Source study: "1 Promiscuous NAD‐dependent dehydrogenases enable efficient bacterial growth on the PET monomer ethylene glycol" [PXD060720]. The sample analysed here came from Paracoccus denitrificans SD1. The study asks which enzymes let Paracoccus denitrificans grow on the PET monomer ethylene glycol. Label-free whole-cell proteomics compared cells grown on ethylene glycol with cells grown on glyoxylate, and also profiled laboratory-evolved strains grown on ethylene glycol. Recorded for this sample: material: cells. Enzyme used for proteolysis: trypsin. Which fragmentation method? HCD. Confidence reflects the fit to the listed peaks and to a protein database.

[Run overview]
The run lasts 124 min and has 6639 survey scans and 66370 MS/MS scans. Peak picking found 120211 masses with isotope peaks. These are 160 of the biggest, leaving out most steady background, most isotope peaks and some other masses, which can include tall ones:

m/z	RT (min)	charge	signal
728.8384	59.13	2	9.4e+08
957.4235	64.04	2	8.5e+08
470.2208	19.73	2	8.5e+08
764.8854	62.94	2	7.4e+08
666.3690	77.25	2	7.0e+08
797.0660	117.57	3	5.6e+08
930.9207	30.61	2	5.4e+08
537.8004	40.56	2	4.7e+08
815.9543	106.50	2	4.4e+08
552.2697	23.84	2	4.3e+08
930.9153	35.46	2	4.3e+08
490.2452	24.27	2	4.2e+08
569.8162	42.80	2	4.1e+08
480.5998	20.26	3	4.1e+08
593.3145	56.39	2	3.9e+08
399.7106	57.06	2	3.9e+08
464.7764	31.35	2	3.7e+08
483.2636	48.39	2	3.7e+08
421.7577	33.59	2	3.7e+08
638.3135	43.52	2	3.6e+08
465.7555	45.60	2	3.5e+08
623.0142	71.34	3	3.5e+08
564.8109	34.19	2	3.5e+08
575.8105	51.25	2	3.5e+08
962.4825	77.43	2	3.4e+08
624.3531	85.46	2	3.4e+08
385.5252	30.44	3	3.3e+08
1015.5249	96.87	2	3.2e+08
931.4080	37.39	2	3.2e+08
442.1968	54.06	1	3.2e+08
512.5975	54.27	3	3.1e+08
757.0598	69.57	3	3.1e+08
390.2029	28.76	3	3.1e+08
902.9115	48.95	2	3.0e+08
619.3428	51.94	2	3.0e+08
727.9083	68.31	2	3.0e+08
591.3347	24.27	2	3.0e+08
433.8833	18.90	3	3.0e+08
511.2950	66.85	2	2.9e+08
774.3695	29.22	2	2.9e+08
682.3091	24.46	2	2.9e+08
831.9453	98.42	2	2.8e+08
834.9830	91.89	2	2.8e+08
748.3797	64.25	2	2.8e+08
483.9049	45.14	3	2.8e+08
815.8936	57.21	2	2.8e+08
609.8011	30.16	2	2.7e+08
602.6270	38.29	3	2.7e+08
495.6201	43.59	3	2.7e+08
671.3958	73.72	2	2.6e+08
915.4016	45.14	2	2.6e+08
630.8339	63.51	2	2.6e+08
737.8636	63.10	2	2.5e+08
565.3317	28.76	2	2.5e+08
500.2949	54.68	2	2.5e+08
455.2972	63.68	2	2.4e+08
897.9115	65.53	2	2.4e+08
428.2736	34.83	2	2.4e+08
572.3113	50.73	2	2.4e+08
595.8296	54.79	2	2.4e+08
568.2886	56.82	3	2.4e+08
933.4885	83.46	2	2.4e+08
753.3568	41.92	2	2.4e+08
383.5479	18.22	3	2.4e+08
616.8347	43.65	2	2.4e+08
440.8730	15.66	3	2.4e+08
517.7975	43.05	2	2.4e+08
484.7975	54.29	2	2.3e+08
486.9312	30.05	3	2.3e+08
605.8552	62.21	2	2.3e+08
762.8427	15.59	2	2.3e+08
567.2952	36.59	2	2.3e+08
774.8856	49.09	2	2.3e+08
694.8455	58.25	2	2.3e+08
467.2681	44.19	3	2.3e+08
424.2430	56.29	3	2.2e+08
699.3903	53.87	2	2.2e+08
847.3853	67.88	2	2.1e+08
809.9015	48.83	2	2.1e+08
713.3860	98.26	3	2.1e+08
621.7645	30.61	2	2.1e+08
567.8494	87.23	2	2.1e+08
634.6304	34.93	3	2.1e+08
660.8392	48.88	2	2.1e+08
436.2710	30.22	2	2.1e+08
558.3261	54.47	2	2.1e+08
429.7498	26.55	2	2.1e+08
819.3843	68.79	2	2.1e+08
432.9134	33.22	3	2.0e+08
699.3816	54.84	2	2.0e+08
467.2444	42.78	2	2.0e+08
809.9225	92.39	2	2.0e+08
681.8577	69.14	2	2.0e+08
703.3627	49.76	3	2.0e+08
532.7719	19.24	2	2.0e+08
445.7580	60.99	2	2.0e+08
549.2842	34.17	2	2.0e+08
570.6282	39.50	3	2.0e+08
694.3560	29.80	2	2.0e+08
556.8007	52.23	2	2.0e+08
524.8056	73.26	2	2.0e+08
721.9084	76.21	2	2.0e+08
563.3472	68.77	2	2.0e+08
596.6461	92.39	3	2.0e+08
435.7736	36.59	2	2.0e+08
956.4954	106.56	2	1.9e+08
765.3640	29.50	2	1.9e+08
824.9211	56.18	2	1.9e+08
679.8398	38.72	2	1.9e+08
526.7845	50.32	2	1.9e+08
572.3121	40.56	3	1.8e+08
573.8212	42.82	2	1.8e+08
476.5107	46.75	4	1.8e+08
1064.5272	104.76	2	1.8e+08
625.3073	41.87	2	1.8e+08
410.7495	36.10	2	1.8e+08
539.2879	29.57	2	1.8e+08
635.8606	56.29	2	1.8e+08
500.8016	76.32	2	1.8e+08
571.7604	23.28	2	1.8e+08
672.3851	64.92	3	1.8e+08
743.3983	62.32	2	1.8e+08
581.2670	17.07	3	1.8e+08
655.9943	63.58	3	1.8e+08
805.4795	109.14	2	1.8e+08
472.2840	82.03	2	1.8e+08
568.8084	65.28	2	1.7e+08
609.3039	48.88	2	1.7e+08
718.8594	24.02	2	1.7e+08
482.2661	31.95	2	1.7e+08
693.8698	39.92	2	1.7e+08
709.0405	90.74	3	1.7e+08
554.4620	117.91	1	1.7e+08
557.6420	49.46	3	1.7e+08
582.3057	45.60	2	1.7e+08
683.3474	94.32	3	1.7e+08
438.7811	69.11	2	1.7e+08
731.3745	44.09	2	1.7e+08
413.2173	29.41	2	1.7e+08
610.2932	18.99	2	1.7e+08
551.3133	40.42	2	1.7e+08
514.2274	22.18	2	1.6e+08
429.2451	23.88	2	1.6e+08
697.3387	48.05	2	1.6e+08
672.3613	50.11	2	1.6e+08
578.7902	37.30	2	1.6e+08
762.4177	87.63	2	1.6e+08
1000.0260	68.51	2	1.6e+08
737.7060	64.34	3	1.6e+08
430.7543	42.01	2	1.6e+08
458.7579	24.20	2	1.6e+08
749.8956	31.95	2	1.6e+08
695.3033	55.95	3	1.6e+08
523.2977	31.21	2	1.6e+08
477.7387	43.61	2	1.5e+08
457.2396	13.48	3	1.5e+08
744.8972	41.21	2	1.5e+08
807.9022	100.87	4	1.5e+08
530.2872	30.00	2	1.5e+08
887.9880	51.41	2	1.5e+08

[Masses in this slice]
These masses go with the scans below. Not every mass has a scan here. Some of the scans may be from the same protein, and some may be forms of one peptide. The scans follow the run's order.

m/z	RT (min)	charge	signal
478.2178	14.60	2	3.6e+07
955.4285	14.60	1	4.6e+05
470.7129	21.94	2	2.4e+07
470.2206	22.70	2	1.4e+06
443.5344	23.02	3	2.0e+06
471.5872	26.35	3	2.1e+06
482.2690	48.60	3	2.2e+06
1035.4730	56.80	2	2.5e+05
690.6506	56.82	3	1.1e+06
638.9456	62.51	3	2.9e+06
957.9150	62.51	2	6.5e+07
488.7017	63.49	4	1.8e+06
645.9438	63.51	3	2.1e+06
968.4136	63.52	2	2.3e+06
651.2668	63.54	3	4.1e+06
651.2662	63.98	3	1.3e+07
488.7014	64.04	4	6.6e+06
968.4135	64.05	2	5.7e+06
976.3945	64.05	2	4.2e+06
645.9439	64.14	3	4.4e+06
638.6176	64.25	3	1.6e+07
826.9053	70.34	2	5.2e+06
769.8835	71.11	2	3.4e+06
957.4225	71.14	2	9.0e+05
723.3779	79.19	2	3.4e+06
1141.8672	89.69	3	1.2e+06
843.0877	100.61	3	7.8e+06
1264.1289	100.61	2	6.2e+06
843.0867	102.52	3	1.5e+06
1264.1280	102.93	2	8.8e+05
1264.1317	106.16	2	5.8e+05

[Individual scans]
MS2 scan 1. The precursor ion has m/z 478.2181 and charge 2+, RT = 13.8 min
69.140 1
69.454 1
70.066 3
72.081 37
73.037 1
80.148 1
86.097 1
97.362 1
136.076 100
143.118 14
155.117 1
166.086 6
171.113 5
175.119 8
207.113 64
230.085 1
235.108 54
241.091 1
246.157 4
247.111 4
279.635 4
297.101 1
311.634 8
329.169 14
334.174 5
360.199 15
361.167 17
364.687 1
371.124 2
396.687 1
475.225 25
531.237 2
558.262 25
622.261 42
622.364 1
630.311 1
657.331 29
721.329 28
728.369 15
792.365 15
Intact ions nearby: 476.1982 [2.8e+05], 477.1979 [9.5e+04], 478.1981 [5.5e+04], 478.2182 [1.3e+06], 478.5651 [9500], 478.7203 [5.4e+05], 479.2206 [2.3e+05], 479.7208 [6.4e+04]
Plausible peptides:
  YAVM(+15.99)DNAR, probability 0.99
Assignments:
imm. V	72.081
imm. Y	136.076
internal AV-CO	143.118
internal AV	171.113
y1	175.119
a2	207.113
b2	235.108
y2	246.157
internal VM(+15.99)	247.111
y5-CH4SO++	279.635
y5++	311.634
y6-CH4SO++	329.169
b3	334.174
y3	360.199
y6++	361.167
y7-CH4SO++	364.687
y7++	396.687
y4	475.225
y5-CH4SO	558.262
y5	622.261
y6-CH4SO	657.331
y6	721.329
y7-CH4SO	728.369
y7	792.365

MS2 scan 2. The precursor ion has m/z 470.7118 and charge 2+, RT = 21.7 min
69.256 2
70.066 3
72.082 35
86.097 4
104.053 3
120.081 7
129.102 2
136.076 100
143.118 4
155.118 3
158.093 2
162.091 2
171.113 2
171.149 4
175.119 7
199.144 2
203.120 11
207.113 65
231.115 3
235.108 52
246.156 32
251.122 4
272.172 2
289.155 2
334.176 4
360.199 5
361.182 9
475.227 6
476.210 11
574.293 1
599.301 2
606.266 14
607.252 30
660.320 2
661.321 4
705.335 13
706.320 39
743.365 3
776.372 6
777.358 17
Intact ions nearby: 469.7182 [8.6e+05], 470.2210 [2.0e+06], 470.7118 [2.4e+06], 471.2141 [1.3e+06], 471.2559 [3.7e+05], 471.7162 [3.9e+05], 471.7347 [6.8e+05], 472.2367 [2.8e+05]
Compared with scan 1, this peptide measures about 15.01 Da lighter. Recurring here: scan 1's b2, b3, y1 and y2. Moved by the same mass: that scan's y5 to 607.252, y6 to 706.320, y7 to 777.358.
Plausible peptides:
  YAVMDN(+0.98)AR, probability 0.98
Assignments:
imm. V	72.082
imm. M	104.053
imm. Y	136.076
internal AV-CO	143.118
y1-NH3	158.093
internal AV	171.113
y1	175.119
internal VM-CO	203.120
a2	207.113
internal VM	231.115
b2	235.108
y2	246.156
b3	334.176
y3	361.182
y4	476.210
y5	607.252
y6	706.320
y7	777.358

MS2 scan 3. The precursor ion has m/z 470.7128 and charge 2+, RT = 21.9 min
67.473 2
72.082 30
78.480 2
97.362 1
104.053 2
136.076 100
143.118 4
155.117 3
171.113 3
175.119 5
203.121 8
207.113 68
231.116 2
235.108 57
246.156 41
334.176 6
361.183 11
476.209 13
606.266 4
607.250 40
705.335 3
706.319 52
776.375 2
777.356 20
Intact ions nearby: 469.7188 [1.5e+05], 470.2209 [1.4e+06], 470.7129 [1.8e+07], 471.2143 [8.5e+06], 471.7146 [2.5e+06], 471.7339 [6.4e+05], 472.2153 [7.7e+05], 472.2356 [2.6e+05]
Same precursor as scan 2 and at about the same time. Shared peaks include that scan's b3, y1, y2, y3, y4, y5, y6 and y7.
Plausible peptides:
  YAVMDN(+0.98)AR, probability 0.99
Assignments:
imm. V	72.082
imm. M	104.053
imm. Y	136.076
internal AV-CO	143.118
internal AV	171.113
y1	175.119
internal VM-CO	203.121
a2	207.113
internal VM	231.116
b2	235.108
y2	246.156
b3	334.176
y3	361.183
y4	476.209
y5	607.250
y6	706.319
y7	777.356

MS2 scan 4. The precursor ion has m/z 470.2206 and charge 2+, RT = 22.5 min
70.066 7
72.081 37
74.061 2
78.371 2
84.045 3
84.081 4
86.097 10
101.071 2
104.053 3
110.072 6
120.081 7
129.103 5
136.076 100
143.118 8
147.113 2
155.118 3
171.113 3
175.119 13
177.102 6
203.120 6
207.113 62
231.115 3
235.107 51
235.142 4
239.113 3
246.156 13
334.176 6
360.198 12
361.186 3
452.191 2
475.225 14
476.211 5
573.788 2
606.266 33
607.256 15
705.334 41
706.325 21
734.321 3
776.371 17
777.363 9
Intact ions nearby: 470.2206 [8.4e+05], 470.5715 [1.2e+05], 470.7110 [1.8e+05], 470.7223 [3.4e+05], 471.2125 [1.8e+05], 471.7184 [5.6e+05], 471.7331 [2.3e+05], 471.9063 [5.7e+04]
Relative to scan 2, the neutral mass is about 0.98 Da lighter. The peaks in common include that scan's b2, b3, y1 and y2. Shifted by that mass: that scan's y3 to 360.198, y4 to 475.225, y5 to 606.266, y6 to 705.334, y7 to 776.371.
Plausible peptides:
  YAVMDNAR, probability 0.99
Assignments:
imm. V	72.081
imm. M	104.053
imm. Y	136.076
internal AV-CO	143.118
internal AV	171.113
y1	175.119
internal VM-CO	203.120
a2	207.113
internal VM	231.115
b2	235.107
y2	246.156
b3	334.176
y3	360.198
y4	475.225
y5	606.266
y6	705.334
y7	776.371

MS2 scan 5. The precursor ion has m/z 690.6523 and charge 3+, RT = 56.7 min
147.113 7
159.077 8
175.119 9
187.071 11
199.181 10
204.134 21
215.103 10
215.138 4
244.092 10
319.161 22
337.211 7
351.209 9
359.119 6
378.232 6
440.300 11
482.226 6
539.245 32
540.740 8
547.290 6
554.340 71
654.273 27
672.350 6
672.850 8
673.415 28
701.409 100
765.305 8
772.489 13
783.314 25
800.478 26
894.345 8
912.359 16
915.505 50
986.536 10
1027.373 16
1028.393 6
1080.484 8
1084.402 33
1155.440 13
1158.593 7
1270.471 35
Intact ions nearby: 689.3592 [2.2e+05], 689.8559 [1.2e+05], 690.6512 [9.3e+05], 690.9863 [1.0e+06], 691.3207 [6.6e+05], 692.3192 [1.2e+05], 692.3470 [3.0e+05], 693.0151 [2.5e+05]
Plausible peptides:
  RIGLNFVDAGDEEDGYDGK, probability 0.99
Assignments:
y1	147.113
internal DA-CO	159.077
internal DA	187.071
y2	204.134
internal VD	215.103
internal DAG	244.092
y3	319.161
b6++	351.209
internal DAGD	359.119
b4	440.300
y4	482.226
y5	539.245
b5	554.340
y6	654.273
a6	673.415
b6	701.409
y7-H2O	765.305
y7	783.314
b7	800.478
y8-H2O	894.345
y8	912.359
b8	915.505
b9	986.536
y10	1084.402
y11	1155.440
b11	1158.593
y12	1270.471

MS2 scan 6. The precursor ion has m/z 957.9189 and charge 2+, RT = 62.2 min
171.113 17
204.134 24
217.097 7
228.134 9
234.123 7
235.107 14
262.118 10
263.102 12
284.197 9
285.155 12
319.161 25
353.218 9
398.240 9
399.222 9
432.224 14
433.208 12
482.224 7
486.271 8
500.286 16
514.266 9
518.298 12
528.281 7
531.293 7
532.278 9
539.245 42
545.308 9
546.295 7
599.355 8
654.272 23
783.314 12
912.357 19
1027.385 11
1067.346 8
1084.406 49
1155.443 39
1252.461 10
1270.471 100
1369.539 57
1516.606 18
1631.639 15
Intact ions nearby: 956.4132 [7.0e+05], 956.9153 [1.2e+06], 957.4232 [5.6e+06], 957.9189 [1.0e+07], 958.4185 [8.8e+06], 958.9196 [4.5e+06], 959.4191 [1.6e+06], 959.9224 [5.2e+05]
Relative to scan 5, the neutral mass is about 155.11 Da lighter. Shared peaks include that scan's y4, y5, y6, y7, y8, y10, y11 and y12. Shifted by that mass: scan 5's b5 to 399.222 (b4 here), b6 to 546.295 (b5 here).
Plausible peptides:
  IGLN(+0.98)FVDAGDEEDGYDGK, probability 0.65
  IGLNFVDAGDEEDGYDGK with an M+1 precursor, probability 0.30
Assignments, assuming the first:
b2	171.113
y2	204.134
internal N(+0.98)F-CO	235.107
internal N(+0.98)F	263.102
b3	284.197
y3	319.161
b4	399.222
internal GLN(+0.98)F	433.208
y4	482.224
a5	518.298
b5-H2O	528.281
y5	539.245
b5	546.295
y6	654.272
y7	783.314
y8	912.357
y9	1027.385
y10	1084.406
y11	1155.443
y12-H2O	1252.461
y12	1270.471
y13	1369.539
y14	1516.606
y15	1631.639

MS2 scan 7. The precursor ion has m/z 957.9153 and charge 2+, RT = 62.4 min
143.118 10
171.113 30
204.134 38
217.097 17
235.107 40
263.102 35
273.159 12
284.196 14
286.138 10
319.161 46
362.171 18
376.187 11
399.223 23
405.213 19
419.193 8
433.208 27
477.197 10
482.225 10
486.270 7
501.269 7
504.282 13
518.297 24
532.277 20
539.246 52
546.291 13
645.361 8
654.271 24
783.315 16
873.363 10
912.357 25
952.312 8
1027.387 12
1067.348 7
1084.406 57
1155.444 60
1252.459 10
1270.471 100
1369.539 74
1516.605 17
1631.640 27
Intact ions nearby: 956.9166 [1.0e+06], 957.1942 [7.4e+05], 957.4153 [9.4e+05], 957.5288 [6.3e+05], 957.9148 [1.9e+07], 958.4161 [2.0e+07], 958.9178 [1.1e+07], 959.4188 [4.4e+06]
Compared with scan 5, the neutral mass is about 155.12 Da lighter. Recurring here: scan 5's y4, y5, y6, y7, y8, y10, y11 and y12. Shifted by that mass: that scan's b5 to 399.223 (b4 here), b6 to 546.291 (b5 here), b7 to 645.361 (b6 here).
Plausible peptides:
  IGLN(+0.98)FVDAGDEEDGYDGK, probability 0.99
Assignments:
a2	143.118
b2	171.113
y2	204.134
internal N(+0.98)F-CO	235.107
internal N(+0.98)F	263.102
b3	284.196
internal GLN(+0.98)	286.138
y3	319.161
internal N(+0.98)FV	362.171
internal LN(+0.98)F	376.187
b4	399.223
internal GLN(+0.98)F	433.208
internal N(+0.98)FVD	477.197
y4	482.225
a5	518.297
y5	539.246
b5	546.291
b6	645.361
y6	654.271
y7	783.315
y8	912.357
y9	1027.387
y10	1084.406
y11	1155.444
y12-H2O	1252.459
y12	1270.471
y13	1369.539
y14	1516.605
y15	1631.640

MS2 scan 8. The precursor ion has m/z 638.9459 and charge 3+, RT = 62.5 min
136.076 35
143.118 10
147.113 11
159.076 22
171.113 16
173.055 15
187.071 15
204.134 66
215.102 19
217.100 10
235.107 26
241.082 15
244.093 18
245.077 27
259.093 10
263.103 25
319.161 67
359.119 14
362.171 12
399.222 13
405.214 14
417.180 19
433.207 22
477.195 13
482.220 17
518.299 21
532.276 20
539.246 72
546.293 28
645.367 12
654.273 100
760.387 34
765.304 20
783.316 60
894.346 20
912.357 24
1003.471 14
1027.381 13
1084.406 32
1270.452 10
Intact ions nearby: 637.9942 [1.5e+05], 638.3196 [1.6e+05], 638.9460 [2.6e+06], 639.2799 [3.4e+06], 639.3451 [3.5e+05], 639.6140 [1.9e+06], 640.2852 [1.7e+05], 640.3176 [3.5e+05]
Same neutral mass as scan 7, in a different charge state and at about the same time. The peaks in common include that scan's y3, y4, y5, y6, y7, y8, y9 and y10.
Plausible peptides:
  IGLN(+0.98)FVDAGDEEDGYDGK, probability 0.95
Assignments:
imm. Y	136.076
a2	143.118
y1	147.113
internal DA-CO	159.076
b2	171.113
internal GD	173.055
internal DA	187.071
y2	204.134
internal VD	215.102
internal N(+0.98)F-CO	235.107
internal EE-H2O	241.082
internal DAG	244.093
internal DE	245.077
internal EE	259.093
internal N(+0.98)F	263.103
y3	319.161
internal DAGD	359.119
internal N(+0.98)FV	362.171
b4	399.222
internal GLN(+0.98)F	433.207
internal N(+0.98)FVD	477.195
y4	482.220
a5	518.299
y5	539.246
b5	546.293
y6	654.273
b7	760.387
y7-H2O	765.304
y7	783.316
y8-H2O	894.346
y8	912.357
b10	1003.471
y9	1027.381
y10	1084.406

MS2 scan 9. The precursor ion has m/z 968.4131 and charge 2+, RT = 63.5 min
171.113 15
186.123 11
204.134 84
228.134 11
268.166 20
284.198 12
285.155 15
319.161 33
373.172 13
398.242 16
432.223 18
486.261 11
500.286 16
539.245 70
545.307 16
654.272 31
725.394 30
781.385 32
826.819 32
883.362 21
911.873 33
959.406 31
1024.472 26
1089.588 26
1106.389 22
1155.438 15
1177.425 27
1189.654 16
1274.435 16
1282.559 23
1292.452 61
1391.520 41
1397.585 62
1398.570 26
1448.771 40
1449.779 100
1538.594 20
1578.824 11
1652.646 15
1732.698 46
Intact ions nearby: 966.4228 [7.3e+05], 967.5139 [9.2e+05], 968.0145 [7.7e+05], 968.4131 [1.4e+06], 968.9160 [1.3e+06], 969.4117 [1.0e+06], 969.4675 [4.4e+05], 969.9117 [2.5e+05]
Relative to scan 7, the neutral mass is about 21.00 Da heavier. Recurring here: scan 7's b2, b3, y2, y3, y5 and y6. Moved by the same mass: scan 7's y15 to 1652.646.
Plausible peptides:
  IGLNFVDAGDEEDGYDGK, carrying a sodium ion in place of a proton (+21.982 Da) at an undetermined site, probability 0.90
Assignments:
b2	171.113
y2-H2O	186.123
y2	204.134
internal LN	228.134
b3	284.198
internal GLN	285.155
y3	319.161
b4	398.242
internal GLNF	432.223
y5	539.245
b5	545.307
y6	654.272
y15++	826.819
y16++	883.362
y17++	911.873
prec-H2O++	959.406
y10	1106.389
y11	1177.425
y12-H2O	1274.435
b12	1282.559
y12	1292.452
y13	1391.520
b13	1397.585
y14	1538.594
y15	1652.646
b16	1732.698

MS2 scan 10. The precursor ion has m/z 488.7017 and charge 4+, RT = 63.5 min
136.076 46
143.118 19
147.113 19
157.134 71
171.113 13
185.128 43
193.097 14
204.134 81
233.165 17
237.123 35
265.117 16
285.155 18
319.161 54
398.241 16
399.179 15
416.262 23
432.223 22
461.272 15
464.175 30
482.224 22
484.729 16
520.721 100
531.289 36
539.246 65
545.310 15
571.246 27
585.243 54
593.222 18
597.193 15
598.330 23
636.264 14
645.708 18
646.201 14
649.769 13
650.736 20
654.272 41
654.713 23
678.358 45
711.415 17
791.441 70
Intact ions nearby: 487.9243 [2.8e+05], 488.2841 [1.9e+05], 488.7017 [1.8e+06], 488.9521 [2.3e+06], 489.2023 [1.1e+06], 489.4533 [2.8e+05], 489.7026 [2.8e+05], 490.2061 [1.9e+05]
Against scan 9, the neutral mass is about 15.97 Da heavier. Shared peaks include that scan's b2, b4, b5, y2, y3, y5 and y6.
Plausible peptides:
  IGLNFVDAGDEEDGYDGK with a calcium ion in place of two protons (+37.947 Da) (unlocalised), probability 0.90
Assignments:
imm. Y	136.076
a2	143.118
y1	147.113
b2	171.113
y2	204.134
internal GLN	285.155
y3	319.161
b4	398.241
internal GLNF	432.223
y4	482.224
y5	539.246
b5	545.310
y6-H2O	636.264
y12-H2O++	645.708
y12-NH3++	646.201
y6	654.272
y12++	654.713

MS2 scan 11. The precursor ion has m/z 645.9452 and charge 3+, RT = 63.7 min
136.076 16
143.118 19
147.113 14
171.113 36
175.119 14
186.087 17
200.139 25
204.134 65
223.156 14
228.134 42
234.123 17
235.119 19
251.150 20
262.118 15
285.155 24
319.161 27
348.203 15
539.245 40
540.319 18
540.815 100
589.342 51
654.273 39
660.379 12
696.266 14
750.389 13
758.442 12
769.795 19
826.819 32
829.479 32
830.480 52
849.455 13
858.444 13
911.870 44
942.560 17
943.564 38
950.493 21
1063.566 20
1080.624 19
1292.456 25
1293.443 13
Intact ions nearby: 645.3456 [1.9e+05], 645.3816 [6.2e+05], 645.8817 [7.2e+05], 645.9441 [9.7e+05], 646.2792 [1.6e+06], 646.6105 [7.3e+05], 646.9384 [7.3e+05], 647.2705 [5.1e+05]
The same neutral mass as scan 9, at another charge and at about the same time. A modification may sit on another residue here, which would move the fragments between the two sites. The peaks in common include scan 9's b2, y2, y3, y5, y6, y12, y15++ and y17++.
Plausible peptides:
  IGLNFVDAGDEEDGYDGK with a sodium ion in place of a proton (+21.982 Da); the site is not settled, probability 0.90
Assignments:
imm. Y	136.076
a2	143.118
y1	147.113
b2	171.113
y2	204.134
internal GLN	285.155
y3	319.161
y5	539.245
y6	654.273
y13++	696.266
y14++	769.795
y15++	826.819
y17++	911.870
y12	1292.456

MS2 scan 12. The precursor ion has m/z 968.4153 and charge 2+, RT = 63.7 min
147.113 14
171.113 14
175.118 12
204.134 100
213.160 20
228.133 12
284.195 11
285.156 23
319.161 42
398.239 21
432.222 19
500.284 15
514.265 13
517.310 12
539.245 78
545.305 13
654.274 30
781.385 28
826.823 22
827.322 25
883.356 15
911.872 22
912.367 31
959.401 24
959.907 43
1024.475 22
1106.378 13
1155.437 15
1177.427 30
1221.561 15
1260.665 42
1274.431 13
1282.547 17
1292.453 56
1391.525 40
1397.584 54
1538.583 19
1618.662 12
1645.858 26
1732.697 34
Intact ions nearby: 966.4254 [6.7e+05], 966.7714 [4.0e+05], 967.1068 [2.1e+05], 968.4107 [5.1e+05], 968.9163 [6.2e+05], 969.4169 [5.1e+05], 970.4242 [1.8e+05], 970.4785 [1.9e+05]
Same neutral mass as scan 11, in a different charge state and at about the same time. Shared peaks include scan 11's y1, y2, y3, y5, y6, y12, y15++ and y17++.
Plausible peptides:
  IGLNFVDAGDEEDGYDGK with a sodium ion in place of a proton (+21.982 Da); the site is not settled, probability 0.90
Assignments:
y1	147.113
b2	171.113
y2	204.134
internal LN	228.133
b3	284.195
internal GLN	285.156
y3	319.161
b4	398.239
internal GLNF	432.222
a5	517.310
y5	539.245
b5	545.305
y6	654.274
y15++	826.823
y15++ isotope	827.322
y16++	883.356
y17++	911.872
y8	912.367
prec-H2O++	959.401
prec-NH3++	959.907
b10	1024.475
y10	1106.378
y11	1177.427
y12-H2O	1274.431
b12	1282.547
y12	1292.453
y13	1391.525
b13	1397.584
y14	1538.583
b16	1732.697

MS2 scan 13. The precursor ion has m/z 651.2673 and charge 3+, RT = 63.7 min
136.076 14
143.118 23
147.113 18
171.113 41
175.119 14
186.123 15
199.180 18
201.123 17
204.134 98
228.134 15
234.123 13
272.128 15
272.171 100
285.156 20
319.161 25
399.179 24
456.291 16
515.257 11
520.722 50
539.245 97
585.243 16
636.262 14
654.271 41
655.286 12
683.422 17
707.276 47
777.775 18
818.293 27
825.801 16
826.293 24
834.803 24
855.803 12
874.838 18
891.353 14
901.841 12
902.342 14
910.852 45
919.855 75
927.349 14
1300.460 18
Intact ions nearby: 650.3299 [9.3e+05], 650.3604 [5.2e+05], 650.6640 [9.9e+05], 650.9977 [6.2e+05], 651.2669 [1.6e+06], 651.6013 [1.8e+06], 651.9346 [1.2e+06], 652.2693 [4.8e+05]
The same neutral mass as scan 10, at another charge and at about the same time. The peaks in common include that scan's b2, y1, y2, y3, y5 and y6.
Plausible peptides:
  IGLNFVDAGDEEDGYDGK, carrying a calcium ion in place of two protons (+37.947 Da) at an undetermined site, probability 0.90
Assignments:
imm. Y	136.076
a2	143.118
y1	147.113
b2	171.113
y2-H2O	186.123
y2	204.134
internal LN	228.134
internal GLN	285.156
y3	319.161
y5	539.245
y6-H2O	636.262
y6	654.271
y14++	777.775
y15-H2O++	825.801
y15-NH3++	826.293
y15++	834.803
y17-H2O++	910.852
y17++	919.855

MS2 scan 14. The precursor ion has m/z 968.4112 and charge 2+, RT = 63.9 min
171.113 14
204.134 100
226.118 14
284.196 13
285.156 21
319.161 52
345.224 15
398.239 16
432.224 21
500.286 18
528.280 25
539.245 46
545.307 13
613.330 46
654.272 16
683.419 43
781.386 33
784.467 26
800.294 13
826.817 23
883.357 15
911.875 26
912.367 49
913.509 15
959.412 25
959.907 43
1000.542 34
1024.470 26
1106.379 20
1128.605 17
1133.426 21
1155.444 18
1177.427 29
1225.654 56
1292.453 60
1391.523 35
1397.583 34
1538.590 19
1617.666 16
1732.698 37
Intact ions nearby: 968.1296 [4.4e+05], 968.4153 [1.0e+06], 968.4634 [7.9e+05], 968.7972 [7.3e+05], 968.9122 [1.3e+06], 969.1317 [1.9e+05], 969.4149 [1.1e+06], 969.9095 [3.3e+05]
The same precursor as scan 9 and at about the same time. A modification may sit on another residue here, which would move the fragments between the two sites. The peaks in common include scan 9's y10, y11, y12, y13, y14, y15++, y16++ and y17++.
Plausible peptides:
  IGLNFVDAGDEEDGYDGK + a sodium ion in place of a proton (+21.982 Da) (site open), probability 0.90
Assignments:
b2	171.113
y2	204.134
b3	284.196
internal GLN	285.156
y3	319.161
b4	398.239
internal GLNF	432.224
b5-NH3	528.280
y5	539.245
b5	545.307
y6	654.272
y15++	826.817
y16++	883.357
y17++	911.875
y8	912.367
prec-H2O++	959.412
prec-NH3++	959.907
b10	1024.470
y10	1106.379
y11	1177.427
y12	1292.453
y13	1391.523
b13	1397.583
y14	1538.590
b15	1617.666
b16	1732.698

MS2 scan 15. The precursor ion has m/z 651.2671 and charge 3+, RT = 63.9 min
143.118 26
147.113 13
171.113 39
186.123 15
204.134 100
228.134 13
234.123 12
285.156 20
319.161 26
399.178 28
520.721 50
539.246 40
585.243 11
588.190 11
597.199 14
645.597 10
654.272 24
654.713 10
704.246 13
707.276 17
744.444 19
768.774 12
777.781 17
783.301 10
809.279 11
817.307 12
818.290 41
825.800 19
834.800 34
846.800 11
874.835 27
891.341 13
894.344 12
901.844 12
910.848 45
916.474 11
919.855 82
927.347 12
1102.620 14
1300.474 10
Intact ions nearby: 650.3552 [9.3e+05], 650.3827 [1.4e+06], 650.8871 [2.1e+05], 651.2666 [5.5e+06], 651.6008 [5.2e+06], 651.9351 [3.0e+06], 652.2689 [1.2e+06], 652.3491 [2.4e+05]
Same precursor as scan 13 and at about the same time. A modification may sit on another residue here, which would move the fragments between the two sites. Shared peaks include that scan's y1, y2, y3, y5, y6, y14++, y15++ and y17++.
Plausible peptides:
  IGLNFVDAGDEEDGYDGK with a calcium ion in place of two protons (+37.947 Da); the site is not settled, probability 0.90
Assignments:
a2	143.118
y1	147.113
b2	171.113
y2-H2O	186.123
y2	204.134
internal LN	228.134
internal GLN	285.156
y3	319.161
y5	539.246
y11-H2O++	588.190
y11++	597.199
prec-NH3+++	645.597
y6	654.272
y12++	654.713
y13++	704.246
y14-H2O++	768.774
y14++	777.781
y15-H2O++	825.800
y15++	834.800
y16++	891.341
y8-H2O	894.344
y17-H2O++	910.848
y17++	919.855

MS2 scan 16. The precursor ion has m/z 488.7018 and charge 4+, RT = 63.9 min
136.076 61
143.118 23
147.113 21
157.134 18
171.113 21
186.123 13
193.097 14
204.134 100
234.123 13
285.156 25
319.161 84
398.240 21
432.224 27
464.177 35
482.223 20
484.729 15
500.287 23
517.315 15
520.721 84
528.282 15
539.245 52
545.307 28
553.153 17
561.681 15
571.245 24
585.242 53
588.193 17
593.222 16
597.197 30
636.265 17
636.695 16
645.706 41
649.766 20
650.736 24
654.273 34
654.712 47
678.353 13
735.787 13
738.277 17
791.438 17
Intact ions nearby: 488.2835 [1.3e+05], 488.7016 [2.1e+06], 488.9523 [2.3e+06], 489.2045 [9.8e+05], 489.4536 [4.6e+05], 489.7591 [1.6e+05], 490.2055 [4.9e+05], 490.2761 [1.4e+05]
The same precursor as scan 10 and at about the same time. A modification may sit on another residue here, which would move the fragments between the two sites. Shared peaks include scan 10's b5, y1, y2, y3, y4, y5, y6 and y12++.
Plausible peptides:
  IGLNFVDAGDEEDGYDGK with a calcium ion in place of two protons (+37.947 Da) (unlocalised), probability 0.90
Assignments:
imm. Y	136.076
a2	143.118
y1	147.113
b2	171.113
y2-H2O	186.123
y2	204.134
internal GLN	285.156
y3	319.161
b4	398.240
internal GLNF	432.224
y4	482.223
a5	517.315
b5-NH3	528.282
y5	539.245
b5	545.307
y10++	561.681
y11-H2O++	588.193
y11++	597.197
y6-H2O	636.265
y12-H2O++	645.706
y6	654.273
y12++	654.712

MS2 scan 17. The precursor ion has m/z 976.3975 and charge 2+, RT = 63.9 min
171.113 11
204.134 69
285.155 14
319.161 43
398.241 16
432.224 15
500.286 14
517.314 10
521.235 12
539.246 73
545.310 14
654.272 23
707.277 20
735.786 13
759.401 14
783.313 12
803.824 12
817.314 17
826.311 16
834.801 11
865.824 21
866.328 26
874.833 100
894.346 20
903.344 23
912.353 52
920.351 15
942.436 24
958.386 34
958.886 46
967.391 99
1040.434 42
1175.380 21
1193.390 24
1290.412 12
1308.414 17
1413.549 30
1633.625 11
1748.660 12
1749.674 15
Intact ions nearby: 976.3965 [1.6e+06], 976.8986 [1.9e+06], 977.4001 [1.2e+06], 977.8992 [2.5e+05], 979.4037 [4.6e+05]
Same neutral mass and time as scan 10, whose b2, b4, b5, y2, y3, y5 and y6 are here too. So this is probably the same peptide, though this scan can't settle it alone.
Plausible peptides: unknown

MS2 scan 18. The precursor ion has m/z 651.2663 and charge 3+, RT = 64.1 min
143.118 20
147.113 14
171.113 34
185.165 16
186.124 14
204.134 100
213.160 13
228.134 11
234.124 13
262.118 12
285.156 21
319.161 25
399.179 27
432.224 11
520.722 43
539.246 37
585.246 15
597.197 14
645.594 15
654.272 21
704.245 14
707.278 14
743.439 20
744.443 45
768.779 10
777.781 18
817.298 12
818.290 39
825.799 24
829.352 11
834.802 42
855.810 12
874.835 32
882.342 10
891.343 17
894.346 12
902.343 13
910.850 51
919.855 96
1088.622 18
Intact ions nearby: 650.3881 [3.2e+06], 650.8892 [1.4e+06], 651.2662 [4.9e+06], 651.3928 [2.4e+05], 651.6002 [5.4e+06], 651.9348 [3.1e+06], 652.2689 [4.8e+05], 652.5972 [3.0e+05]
Same neutral mass as scan 10, in a different charge state. A modification may sit on another residue here, which would move the fragments between the two sites. The peaks in common include that scan's b2, y1, y2, y3, y5 and y6.
Plausible peptides:
  IGLNFVDAGDEEDGYDGK plus a calcium ion in place of two protons (+37.947 Da), site not determined, probability 0.90
Assignments:
a2	143.118
y1	147.113
b2	171.113
y2-H2O	186.124
y2	204.134
internal LN	228.134
internal NF-CO	234.124
internal NF	262.118
internal GLN	285.156
y3	319.161
internal GLNF	432.224
y5	539.246
y11++	597.197
prec-NH3+++	645.594
y6	654.272
y13++	704.245
y14-H2O++	768.779
y14++	777.781
y15-H2O++	825.799
y15++	834.802
y16-H2O++	882.342
y16++	891.343
y8-H2O	894.346
y17-H2O++	910.850
y17++	919.855

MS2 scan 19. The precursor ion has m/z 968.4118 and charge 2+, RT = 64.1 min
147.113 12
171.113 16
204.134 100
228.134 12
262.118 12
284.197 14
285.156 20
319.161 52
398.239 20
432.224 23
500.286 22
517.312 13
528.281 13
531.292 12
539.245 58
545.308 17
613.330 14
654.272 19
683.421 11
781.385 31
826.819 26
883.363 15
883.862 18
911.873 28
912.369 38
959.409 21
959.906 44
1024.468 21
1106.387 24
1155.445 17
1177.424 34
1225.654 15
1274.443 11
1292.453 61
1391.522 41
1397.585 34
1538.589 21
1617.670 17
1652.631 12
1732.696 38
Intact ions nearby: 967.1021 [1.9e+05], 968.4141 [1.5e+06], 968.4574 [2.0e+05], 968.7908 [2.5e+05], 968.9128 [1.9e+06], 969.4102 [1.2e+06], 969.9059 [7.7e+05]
Same precursor as scan 14 and at about the same time. A modification may sit on another residue here, which would move the fragments between the two sites. Recurring here: scan 14's y5, y6, y12, y13, y14, y15++, y16++ and y17++.
Plausible peptides:
  IGLNFVDAGDEEDGYDGK with a sodium ion in place of a proton (+21.982 Da) (unlocalised), probability 0.90
Assignments:
y1	147.113
b2	171.113
y2	204.134
internal LN	228.134
internal NF	262.118
b3	284.197
internal GLN	285.156
y3	319.161
b4	398.239
internal GLNF	432.224
a5	517.312
b5-NH3	528.281
y5	539.245
b5	545.308
y6	654.272
b7	781.385
y15++	826.819
y16++	883.363
y16++ isotope	883.862
y17++	911.873
y17++ isotope	912.369
prec-H2O++	959.409
prec-NH3++	959.906
b10	1024.468
y11	1155.445
y12-H2O	1274.443
y12	1292.453
y13	1391.522
b13	1397.585
y14	1538.589
b15	1617.670
y15	1652.631
b16	1732.696

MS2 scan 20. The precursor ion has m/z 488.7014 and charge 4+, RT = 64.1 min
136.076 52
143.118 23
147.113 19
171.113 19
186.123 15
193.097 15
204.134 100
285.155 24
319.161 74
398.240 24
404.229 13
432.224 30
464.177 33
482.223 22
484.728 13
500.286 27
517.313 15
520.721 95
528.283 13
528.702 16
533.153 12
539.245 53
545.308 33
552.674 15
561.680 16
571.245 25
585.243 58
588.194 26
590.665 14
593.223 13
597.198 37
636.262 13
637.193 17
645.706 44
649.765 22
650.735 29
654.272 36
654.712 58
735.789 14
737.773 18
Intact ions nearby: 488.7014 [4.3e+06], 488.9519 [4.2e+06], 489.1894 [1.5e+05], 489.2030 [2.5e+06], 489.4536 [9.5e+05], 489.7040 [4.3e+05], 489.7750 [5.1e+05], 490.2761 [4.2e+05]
The same neutral mass as scan 18, at another charge and at about the same time. A modification may sit on another residue here, which would move the fragments between the two sites. Recurring here: that scan's b2, y1, y2, y3, y5, y6 and y11++.
Plausible peptides:
  IGLNFVDAGDEEDGYDGK with a calcium ion in place of two protons (+37.947 Da) (unlocalised), probability 0.90
Assignments:
imm. Y	136.076
a2	143.118
y1	147.113
b2	171.113
y2-H2O	186.123
y2	204.134
internal GLN	285.155
y3	319.161
b4	398.240
internal GLNF	432.224
y4	482.223
a5	517.313
b5-NH3	528.283
y5	539.245
b5	545.308
y10-H2O++	552.674
y10++	561.680
y11-H2O++	588.194
y11++	597.198
y6-H2O	636.262
y12-H2O++	645.706
y6	654.272
y12++	654.712

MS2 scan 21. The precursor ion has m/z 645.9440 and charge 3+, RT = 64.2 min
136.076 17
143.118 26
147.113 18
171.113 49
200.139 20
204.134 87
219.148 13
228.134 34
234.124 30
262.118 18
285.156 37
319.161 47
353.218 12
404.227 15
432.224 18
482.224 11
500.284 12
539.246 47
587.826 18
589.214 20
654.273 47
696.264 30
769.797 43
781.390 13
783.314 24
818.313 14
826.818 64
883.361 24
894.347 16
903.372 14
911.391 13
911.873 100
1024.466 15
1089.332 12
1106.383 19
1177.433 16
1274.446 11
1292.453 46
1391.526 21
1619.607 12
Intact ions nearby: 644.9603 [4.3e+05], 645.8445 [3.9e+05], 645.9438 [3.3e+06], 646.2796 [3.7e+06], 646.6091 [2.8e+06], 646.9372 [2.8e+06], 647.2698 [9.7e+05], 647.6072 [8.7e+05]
The same neutral mass and time as scan 19, whose y3, y5, y6, y12, y13, y15++, y16++ and y17++ are here too. So this is probably the same peptide, although on its own this scan gives no match.
Plausible peptides: no reliable match

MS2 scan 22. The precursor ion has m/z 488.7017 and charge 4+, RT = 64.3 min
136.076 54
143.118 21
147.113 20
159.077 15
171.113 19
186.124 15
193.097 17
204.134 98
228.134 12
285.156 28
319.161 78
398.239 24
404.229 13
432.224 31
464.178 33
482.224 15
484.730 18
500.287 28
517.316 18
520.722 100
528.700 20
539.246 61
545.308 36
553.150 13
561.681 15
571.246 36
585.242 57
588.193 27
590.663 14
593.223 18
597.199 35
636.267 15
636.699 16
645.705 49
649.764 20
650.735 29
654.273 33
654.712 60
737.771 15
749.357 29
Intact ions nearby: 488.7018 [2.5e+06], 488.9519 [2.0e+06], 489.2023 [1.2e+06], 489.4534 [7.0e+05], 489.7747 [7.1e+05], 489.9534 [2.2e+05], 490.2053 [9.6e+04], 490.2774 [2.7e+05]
The same precursor as scan 10. A modification may sit on another residue here, which would move the fragments between the two sites. The peaks in common include scan 10's b5, y1, y2, y3, y4, y5, y6 and y12++.
Plausible peptides:
  IGLNFVDAGDEEDGYDGK with a calcium ion in place of two protons (+37.947 Da); the site is not settled, probability 0.90
Assignments:
imm. Y	136.076
a2	143.118
y1	147.113
b2	171.113
y2-H2O	186.124
y2	204.134
internal LN	228.134
internal GLN	285.156
y3	319.161
b4	398.239
internal GLNF	432.224
y4	482.224
a5	517.316
y5	539.246
b5	545.308
y10++	561.681
y11-H2O++	588.193
y11++	597.199
y6-H2O	636.267
y12-H2O++	645.705
y6	654.273
y12++	654.712

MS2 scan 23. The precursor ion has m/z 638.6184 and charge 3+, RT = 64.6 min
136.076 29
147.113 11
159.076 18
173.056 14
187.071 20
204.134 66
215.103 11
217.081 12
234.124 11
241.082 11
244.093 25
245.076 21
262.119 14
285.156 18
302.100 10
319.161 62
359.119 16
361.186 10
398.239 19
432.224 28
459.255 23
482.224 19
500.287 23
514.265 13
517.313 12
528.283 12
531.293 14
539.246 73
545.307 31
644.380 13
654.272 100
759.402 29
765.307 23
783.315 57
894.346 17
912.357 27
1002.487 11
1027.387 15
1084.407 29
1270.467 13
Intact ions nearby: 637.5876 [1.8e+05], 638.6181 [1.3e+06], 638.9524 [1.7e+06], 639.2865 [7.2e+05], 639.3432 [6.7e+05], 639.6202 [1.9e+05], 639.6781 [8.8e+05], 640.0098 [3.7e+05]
Relative to scan 8, the neutral mass is about 0.98 Da lighter. Shared peaks include that scan's y3, y4, y5, y6, y7, y8, y9 and y10. Shifted by that mass: scan 8's b4 to 398.239, b5 to 545.307, b7 to 759.402, b10 to 1002.487.
Plausible peptides:
  IGLNFVDAGDEEDGYDGK, probability 0.99
Assignments:
imm. Y	136.076
y1	147.113
internal DA-CO	159.076
internal GD	173.056
internal DA	187.071
y2	204.134
internal VD	215.103
internal DE-CO	217.081
internal NF-CO	234.124
internal DAG	244.093
internal DE	245.076
internal NF	262.119
internal GLN	285.156
internal GDE	302.100
y3	319.161
internal DAGD	359.119
internal NFV	361.186
b4	398.239
internal GLNF	432.224
y4	482.224
a5	517.313
b5-NH3	528.283
y5	539.246
b5	545.307
b6	644.380
y6	654.272
b7	759.402
y7-H2O	765.307
y7	783.315
y8-H2O	894.346
y8	912.357
b10	1002.487
y9	1027.387
y10	1084.407
y12	1270.467

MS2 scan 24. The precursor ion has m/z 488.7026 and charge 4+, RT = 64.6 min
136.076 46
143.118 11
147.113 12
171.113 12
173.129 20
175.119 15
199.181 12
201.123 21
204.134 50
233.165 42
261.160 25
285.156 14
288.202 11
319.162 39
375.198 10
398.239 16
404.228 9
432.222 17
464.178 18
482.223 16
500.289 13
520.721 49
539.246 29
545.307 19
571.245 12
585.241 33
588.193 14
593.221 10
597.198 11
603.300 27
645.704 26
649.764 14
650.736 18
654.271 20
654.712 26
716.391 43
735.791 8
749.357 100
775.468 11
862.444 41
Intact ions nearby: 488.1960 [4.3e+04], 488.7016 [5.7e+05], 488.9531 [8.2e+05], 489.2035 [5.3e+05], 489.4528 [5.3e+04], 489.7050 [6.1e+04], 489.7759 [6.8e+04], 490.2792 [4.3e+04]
The same neutral mass as scan 13, in a different charge state. A modification may sit on another residue here, which would move the fragments between the two sites. Shared peaks include scan 13's b2, y1, y2, y3, y5 and y6.
Plausible peptides:
  IGLNFVDAGDEEDGYDGK, carrying a calcium ion in place of two protons (+37.947 Da) at an undetermined site, probability 0.90
Assignments:
imm. Y	136.076
a2	143.118
y1	147.113
b2	171.113
y2	204.134
internal GLN	285.156
y3	319.162
b4	398.239
internal GLNF	432.222
y4	482.223
y5	539.246
b5	545.307
y11-H2O++	588.193
y11++	597.198
y12-H2O++	645.704
y6	654.271
y12++	654.712

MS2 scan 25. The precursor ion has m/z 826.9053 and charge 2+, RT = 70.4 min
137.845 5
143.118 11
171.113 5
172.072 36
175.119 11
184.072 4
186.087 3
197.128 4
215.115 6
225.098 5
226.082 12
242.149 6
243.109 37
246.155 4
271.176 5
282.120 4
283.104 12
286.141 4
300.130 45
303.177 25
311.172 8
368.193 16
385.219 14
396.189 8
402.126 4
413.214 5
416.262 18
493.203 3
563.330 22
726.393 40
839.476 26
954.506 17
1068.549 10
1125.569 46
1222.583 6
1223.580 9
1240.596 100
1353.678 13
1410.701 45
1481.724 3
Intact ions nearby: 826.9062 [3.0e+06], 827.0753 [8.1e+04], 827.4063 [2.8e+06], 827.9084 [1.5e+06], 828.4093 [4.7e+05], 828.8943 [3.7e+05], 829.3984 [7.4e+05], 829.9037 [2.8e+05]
Plausible peptides:
  NGAGIDGNDIYFLGAR, probability 0.99
Assignments:
internal GI-CO	143.118
internal GI	171.113
b2	172.072
y1	175.119
internal GAG	186.087
a3	215.115
b3-H2O	225.098
b3-NH3	226.082
internal AGI	242.149
b3	243.109
y2	246.155
b4-H2O	282.120
b4-NH3	283.104
internal GID	286.141
b4	300.130
y3	303.177
a5	385.219
b5-NH3	396.189
internal DGND	402.126
b5	413.214
y4	416.262
y5	563.330
y6	726.393
y7	839.476
y8	954.506
y9	1068.549
y10	1125.569
y11-H2O	1222.583
y11	1240.596
y12	1353.678
y13	1410.701

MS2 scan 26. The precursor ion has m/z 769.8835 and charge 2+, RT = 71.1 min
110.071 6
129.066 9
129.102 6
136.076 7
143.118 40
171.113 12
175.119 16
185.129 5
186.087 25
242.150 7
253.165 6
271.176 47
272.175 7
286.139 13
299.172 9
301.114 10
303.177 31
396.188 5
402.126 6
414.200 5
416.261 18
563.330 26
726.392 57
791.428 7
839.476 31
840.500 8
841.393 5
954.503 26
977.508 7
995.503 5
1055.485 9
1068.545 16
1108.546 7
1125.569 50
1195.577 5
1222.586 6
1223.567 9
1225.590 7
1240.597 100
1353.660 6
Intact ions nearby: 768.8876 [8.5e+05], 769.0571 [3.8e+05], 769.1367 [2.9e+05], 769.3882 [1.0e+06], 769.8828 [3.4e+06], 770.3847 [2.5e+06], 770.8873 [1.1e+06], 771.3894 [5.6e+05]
Relative to scan 25, the neutral mass is about 114.04 Da lighter. Recurring here: that scan's y4, y5, y6, y7, y8, y9, y10 and y11. Shifted by that mass: that scan's b3 to 129.066 (b2 here), b4 to 186.087 (b3 here), b5 to 299.172 (b4 here).
Plausible peptides:
  GAGIDGNDIYFLGAR, probability 0.99
Assignments:
b2	129.066
imm. Y	136.076
internal GI-CO	143.118
internal GI	171.113
y1	175.119
b3	186.087
internal AGI	242.150
a4	271.176
internal GID	286.139
b4	299.172
y3	303.177
b5-H2O	396.188
internal DGND	402.126
b5	414.200
y4	416.261
y5	563.330
y6	726.392
y7	839.476
y8	954.503
y9	1068.545
y10-NH3	1108.546
y10	1125.569
y11-H2O	1222.586
y11-NH3	1223.567
y11	1240.597

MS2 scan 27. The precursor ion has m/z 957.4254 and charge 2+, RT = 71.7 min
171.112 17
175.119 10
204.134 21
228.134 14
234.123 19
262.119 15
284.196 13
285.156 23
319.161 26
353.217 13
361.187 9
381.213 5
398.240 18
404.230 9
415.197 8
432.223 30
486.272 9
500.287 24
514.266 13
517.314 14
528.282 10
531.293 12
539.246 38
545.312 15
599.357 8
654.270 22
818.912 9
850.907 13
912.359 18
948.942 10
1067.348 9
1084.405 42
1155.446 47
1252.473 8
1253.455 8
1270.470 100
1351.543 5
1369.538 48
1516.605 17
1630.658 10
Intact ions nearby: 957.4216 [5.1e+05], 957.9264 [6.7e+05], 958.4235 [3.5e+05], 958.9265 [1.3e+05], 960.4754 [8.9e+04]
Same neutral mass as scan 23, at another charge, but 7 min later. Recurring here: that scan's b5, y2, y3, y5, y6, y8, y10 and y12.
Plausible peptides:
  IGLNFVDAGDEEDGYDGK, probability 0.99
Assignments:
b2	171.112
y2	204.134
internal LN	228.134
internal NF-CO	234.123
internal NF	262.119
b3	284.196
internal GLN	285.156
y3	319.161
internal NFV	361.187
b4-NH3	381.213
b4	398.240
internal GLNF	432.223
a5	517.314
b5-NH3	528.282
y5	539.246
b5	545.312
y6	654.270
y8	912.359
y10	1084.405
y11	1155.446
y12-NH3	1253.455
y12	1270.470
y13	1369.538
y14	1516.605
y15	1630.658

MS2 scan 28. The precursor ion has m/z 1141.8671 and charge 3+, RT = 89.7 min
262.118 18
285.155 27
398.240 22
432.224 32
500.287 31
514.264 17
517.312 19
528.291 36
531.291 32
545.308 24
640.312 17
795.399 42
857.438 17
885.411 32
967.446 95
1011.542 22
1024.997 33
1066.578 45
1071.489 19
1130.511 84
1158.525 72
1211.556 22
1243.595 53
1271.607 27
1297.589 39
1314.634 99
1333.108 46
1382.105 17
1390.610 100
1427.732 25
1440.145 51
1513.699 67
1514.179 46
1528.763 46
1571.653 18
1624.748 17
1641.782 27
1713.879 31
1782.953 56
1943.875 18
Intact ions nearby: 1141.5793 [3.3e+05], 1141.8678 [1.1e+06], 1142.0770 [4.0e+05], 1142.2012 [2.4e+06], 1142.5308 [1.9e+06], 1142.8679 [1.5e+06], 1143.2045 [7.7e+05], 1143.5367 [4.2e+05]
Compared with scan 27, the neutral mass is about 1509.74 Da heavier. Shared peaks include scan 27's b4 and b5. Shifted by that mass: that scan's y2 to 1713.879 (y16 here).
Plausible peptides:
  IGLNFVDAGDEEDGYDGKTIALYGDYTLADGR, probability 0.99
Assignments:
internal NF	262.118
internal GLN	285.155
b4	398.240
internal GLNF	432.224
y5-NH3	514.264
a5	517.312
y5	531.291
b5	545.308
y7	795.399
y16++	857.438
y9	967.446
y19++	1024.997
y10	1130.511
y22++	1211.556
y11	1243.595
y24++	1297.589
y12	1314.634
y25++	1333.108
y26-NH3++	1382.105
y26++	1390.610
y27++	1440.145
y14	1528.763
y16	1713.879

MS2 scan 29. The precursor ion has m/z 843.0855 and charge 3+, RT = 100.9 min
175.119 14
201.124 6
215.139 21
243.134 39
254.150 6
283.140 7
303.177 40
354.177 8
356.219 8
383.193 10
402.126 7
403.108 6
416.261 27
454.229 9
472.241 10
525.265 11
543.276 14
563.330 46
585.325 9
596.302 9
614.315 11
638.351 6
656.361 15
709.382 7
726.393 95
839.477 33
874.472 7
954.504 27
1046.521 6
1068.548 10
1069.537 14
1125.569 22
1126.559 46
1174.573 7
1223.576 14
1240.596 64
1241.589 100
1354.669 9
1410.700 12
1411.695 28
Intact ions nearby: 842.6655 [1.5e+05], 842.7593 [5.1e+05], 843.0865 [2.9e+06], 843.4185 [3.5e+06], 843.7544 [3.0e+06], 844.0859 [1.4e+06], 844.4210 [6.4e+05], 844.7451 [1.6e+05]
Compared with scan 25, the neutral mass is about 874.44 Da heavier. The peaks in common include scan 25's y5, y6, y7, y8, y9, y10, y11 and y13. Moved by the same mass: that scan's b2 to 1046.521 (b11 here), b4 to 1174.573 (b13 here).
Plausible peptides:
  LELSAAAAFN(+0.98)GAGIDGNDIYFLGAR, probability 0.98
Assignments:
y1	175.119
internal LS	201.124
a2	215.139
b2	243.134
y3	303.177
b3	356.219
internal DGND	402.126
y4	416.261
y5	563.330
b6	585.325
b7-H2O	638.351
b7	656.361
b8-H2O	709.382
y6	726.393
y7	839.477
b9	874.472
y8	954.504
b11	1046.521
y9	1068.548
y10	1125.569
b13	1174.573
y11-NH3	1223.576
y11	1240.596
y13	1410.700

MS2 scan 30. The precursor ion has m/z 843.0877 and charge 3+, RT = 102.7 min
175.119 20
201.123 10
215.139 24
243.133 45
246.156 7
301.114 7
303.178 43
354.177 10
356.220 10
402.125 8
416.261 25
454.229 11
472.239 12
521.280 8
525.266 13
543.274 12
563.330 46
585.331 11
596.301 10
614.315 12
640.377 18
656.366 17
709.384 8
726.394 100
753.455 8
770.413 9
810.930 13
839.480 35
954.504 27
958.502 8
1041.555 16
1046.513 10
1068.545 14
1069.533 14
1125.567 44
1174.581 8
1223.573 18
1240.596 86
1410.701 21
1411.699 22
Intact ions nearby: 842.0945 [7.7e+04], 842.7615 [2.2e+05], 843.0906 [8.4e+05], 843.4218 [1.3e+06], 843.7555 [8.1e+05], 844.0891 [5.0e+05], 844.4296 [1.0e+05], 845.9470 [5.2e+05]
Same precursor as scan 29, but 2 min later. The peaks in common include that scan's y5, y6, y7, y8, y9, y10, y11 and y13.
Plausible peptides:
  LELSAAAAFN(+0.98)GAGIDGNDIYFLGAR, probability 0.95
Assignments:
y1	175.119
internal LS	201.123
a2	215.139
b2	243.133
y2	246.156
internal N(+0.98)GAG	301.114
y3	303.178
b3	356.220
internal DGND	402.125
y4	416.261
y5	563.330
b7	656.366
b8-H2O	709.384
y6	726.394
y7	839.480
y8	954.504
b11	1046.513
y9	1068.545
y10	1125.567
b13	1174.581
y11-NH3	1223.573
y11	1240.596
y13	1410.701
y13 isotope	1411.699

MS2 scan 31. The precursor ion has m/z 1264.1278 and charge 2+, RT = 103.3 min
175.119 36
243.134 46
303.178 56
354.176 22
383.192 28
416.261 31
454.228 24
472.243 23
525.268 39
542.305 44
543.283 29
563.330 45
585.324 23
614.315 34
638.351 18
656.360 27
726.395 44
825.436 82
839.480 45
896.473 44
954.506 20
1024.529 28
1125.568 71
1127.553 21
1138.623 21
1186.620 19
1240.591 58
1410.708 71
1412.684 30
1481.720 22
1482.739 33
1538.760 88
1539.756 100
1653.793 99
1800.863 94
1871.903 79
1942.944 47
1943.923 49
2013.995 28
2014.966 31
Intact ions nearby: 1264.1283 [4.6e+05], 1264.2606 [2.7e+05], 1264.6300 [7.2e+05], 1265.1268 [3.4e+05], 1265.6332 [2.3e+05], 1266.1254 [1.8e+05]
The same neutral mass as scan 30, in a different charge state. Recurring here: scan 30's y4, y5, y6, y7, y8, y10, y11 and y13.
Plausible peptides:
  LELSAAAAFN(+0.98)GAGIDGNDIYFLGAR, probability 0.95
Assignments:
y1	175.119
b2	243.134
y3	303.178
y4	416.261
y5	563.330
b6	585.324
b7-H2O	638.351
b7	656.360
y6	726.395
y7	839.480
y8	954.506
y10	1125.568
y11	1240.591
y13	1410.708
y15	1538.760
y15 isotope	1539.756
y16	1653.793
y17	1800.863
y18	1871.903
y19	1942.944

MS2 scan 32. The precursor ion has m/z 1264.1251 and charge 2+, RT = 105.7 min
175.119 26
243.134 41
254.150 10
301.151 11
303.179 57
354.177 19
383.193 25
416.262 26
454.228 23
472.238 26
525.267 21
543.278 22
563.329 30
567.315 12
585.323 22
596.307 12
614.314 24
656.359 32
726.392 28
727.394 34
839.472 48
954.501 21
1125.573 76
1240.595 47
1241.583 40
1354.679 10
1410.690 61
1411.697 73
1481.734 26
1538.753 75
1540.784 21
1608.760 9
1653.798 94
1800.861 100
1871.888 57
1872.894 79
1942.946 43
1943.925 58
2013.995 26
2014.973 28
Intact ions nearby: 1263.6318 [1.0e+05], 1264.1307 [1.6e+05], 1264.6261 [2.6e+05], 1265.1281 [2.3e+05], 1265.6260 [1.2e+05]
Same neutral mass as scan 29, in a different charge state, but 5 min later. Recurring here: that scan's y4, y5, y6, y7, y8, y10, y11 and y13.
Plausible peptides:
  LELSAAAAFN(+0.98)GAGIDGNDIYFLGAR, probability 0.99
Assignments:
y1	175.119
b2	243.134
internal SAAA	301.151
y3	303.179
y4	416.262
y5	563.329
b6-H2O	567.315
b6	585.323
b7	656.359
y6	726.392
b8	727.394
y7	839.472
y8	954.501
y10	1125.573
y11	1240.595
y13	1410.690
y13 isotope	1411.697
y14	1481.734
y15	1538.753
y16	1653.798
y17	1800.861
y18	1871.888
y18 isotope	1872.894
y19	1942.946

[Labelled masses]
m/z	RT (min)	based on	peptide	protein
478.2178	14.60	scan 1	YAVM(+15.99)DNAR	Outer membrane porin (A1B5Q3)
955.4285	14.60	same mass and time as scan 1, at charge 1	YAVM(+15.99)DNAR	Outer membrane porin (A1B5Q3)
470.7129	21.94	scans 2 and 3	YAVMDN(+0.98)AR	Outer membrane porin (A1B5Q3)
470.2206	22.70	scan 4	YAVMDNAR	Outer membrane porin (A1B5Q3)
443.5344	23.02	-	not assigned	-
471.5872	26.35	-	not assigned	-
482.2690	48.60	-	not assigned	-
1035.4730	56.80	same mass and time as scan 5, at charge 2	RIGLNFVDAGDEEDGYDGK	Outer membrane porin (A1B5Q3)
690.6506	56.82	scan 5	RIGLNFVDAGDEEDGYDGK	Outer membrane porin (A1B5Q3)
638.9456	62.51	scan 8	IGLN(+0.98)FVDAGDEEDGYDGK	Outer membrane porin (A1B5Q3)
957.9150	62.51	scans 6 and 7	IGLN(+0.98)FVDAGDEEDGYDGK	Outer membrane porin (A1B5Q3)
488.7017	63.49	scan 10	IGLNFVDAGDEEDGYDGK, carrying a calcium ion in place of two protons (+37.947 Da) at an undetermined site	Outer membrane porin (A1B5Q3)
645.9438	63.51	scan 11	IGLNFVDAGDEEDGYDGK with a sodium ion in place of a proton (+21.982 Da); the site is not settled	Outer membrane porin (A1B5Q3)
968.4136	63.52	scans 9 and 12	IGLNFVDAGDEEDGYDGK, carrying a sodium ion in place of a proton (+21.982 Da) at an undetermined site	Outer membrane porin (A1B5Q3)
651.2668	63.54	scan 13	IGLNFVDAGDEEDGYDGK with a calcium ion in place of two protons (+37.947 Da) (unlocalised)	Outer membrane porin (A1B5Q3)
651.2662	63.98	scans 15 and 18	IGLNFVDAGDEEDGYDGK with a calcium ion in place of two protons (+37.947 Da) (unlocalised)	Outer membrane porin (A1B5Q3)
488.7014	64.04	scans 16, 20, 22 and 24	IGLNFVDAGDEEDGYDGK with a calcium ion in place of two protons (+37.947 Da); the site is not settled	Outer membrane porin (A1B5Q3)
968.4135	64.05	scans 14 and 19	IGLNFVDAGDEEDGYDGK with a sodium ion in place of a proton (+21.982 Da) (unlocalised)	Outer membrane porin (A1B5Q3)
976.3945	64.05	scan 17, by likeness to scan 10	IGLNFVDAGDEEDGYDGK with a calcium ion in place of two protons (+37.947 Da); the site is not settled	Outer membrane porin (A1B5Q3)
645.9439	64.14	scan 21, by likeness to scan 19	IGLNFVDAGDEEDGYDGK with a sodium ion in place of a proton (+21.982 Da) (unlocalised)	Outer membrane porin (A1B5Q3)
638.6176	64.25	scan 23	IGLNFVDAGDEEDGYDGK	Outer membrane porin (A1B5Q3)
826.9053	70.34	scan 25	NGAGIDGNDIYFLGAR	Outer membrane porin (A1B5Q3)
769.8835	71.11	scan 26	GAGIDGNDIYFLGAR	Outer membrane porin (A1B5Q3)
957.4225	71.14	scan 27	IGLNFVDAGDEEDGYDGK	Outer membrane porin (A1B5Q3)
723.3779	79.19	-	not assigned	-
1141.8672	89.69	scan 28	IGLNFVDAGDEEDGYDGKTIALYGDYTLADGR	Outer membrane porin (A1B5Q3)
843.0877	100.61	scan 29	LELSAAAAFN(+0.98)GAGIDGNDIYFLGAR	Outer membrane porin (A1B5Q3)
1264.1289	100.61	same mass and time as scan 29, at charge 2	LELSAAAAFN(+0.98)GAGIDGNDIYFLGAR	Outer membrane porin (A1B5Q3)
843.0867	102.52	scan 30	LELSAAAAFN(+0.98)GAGIDGNDIYFLGAR	Outer membrane porin (A1B5Q3)
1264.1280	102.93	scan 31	LELSAAAAFN(+0.98)GAGIDGNDIYFLGAR	Outer membrane porin (A1B5Q3)
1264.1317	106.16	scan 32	LELSAAAAFN(+0.98)GAGIDGNDIYFLGAR	Outer membrane porin (A1B5Q3)

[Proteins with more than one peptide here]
- Scans 1, 2, 3, 4, 5, 6, 7, 8, 9, 10, 11, 12, 13, 14, 15, 16, 18, 19, 20, 22, 23, 24, 25, 26, 27, 28, 29, 30, 31 and 32: 7 peptides of Outer membrane porin (Pden_2763, A1B5Q3). These scans cover residues 253-317 of its 373 residues.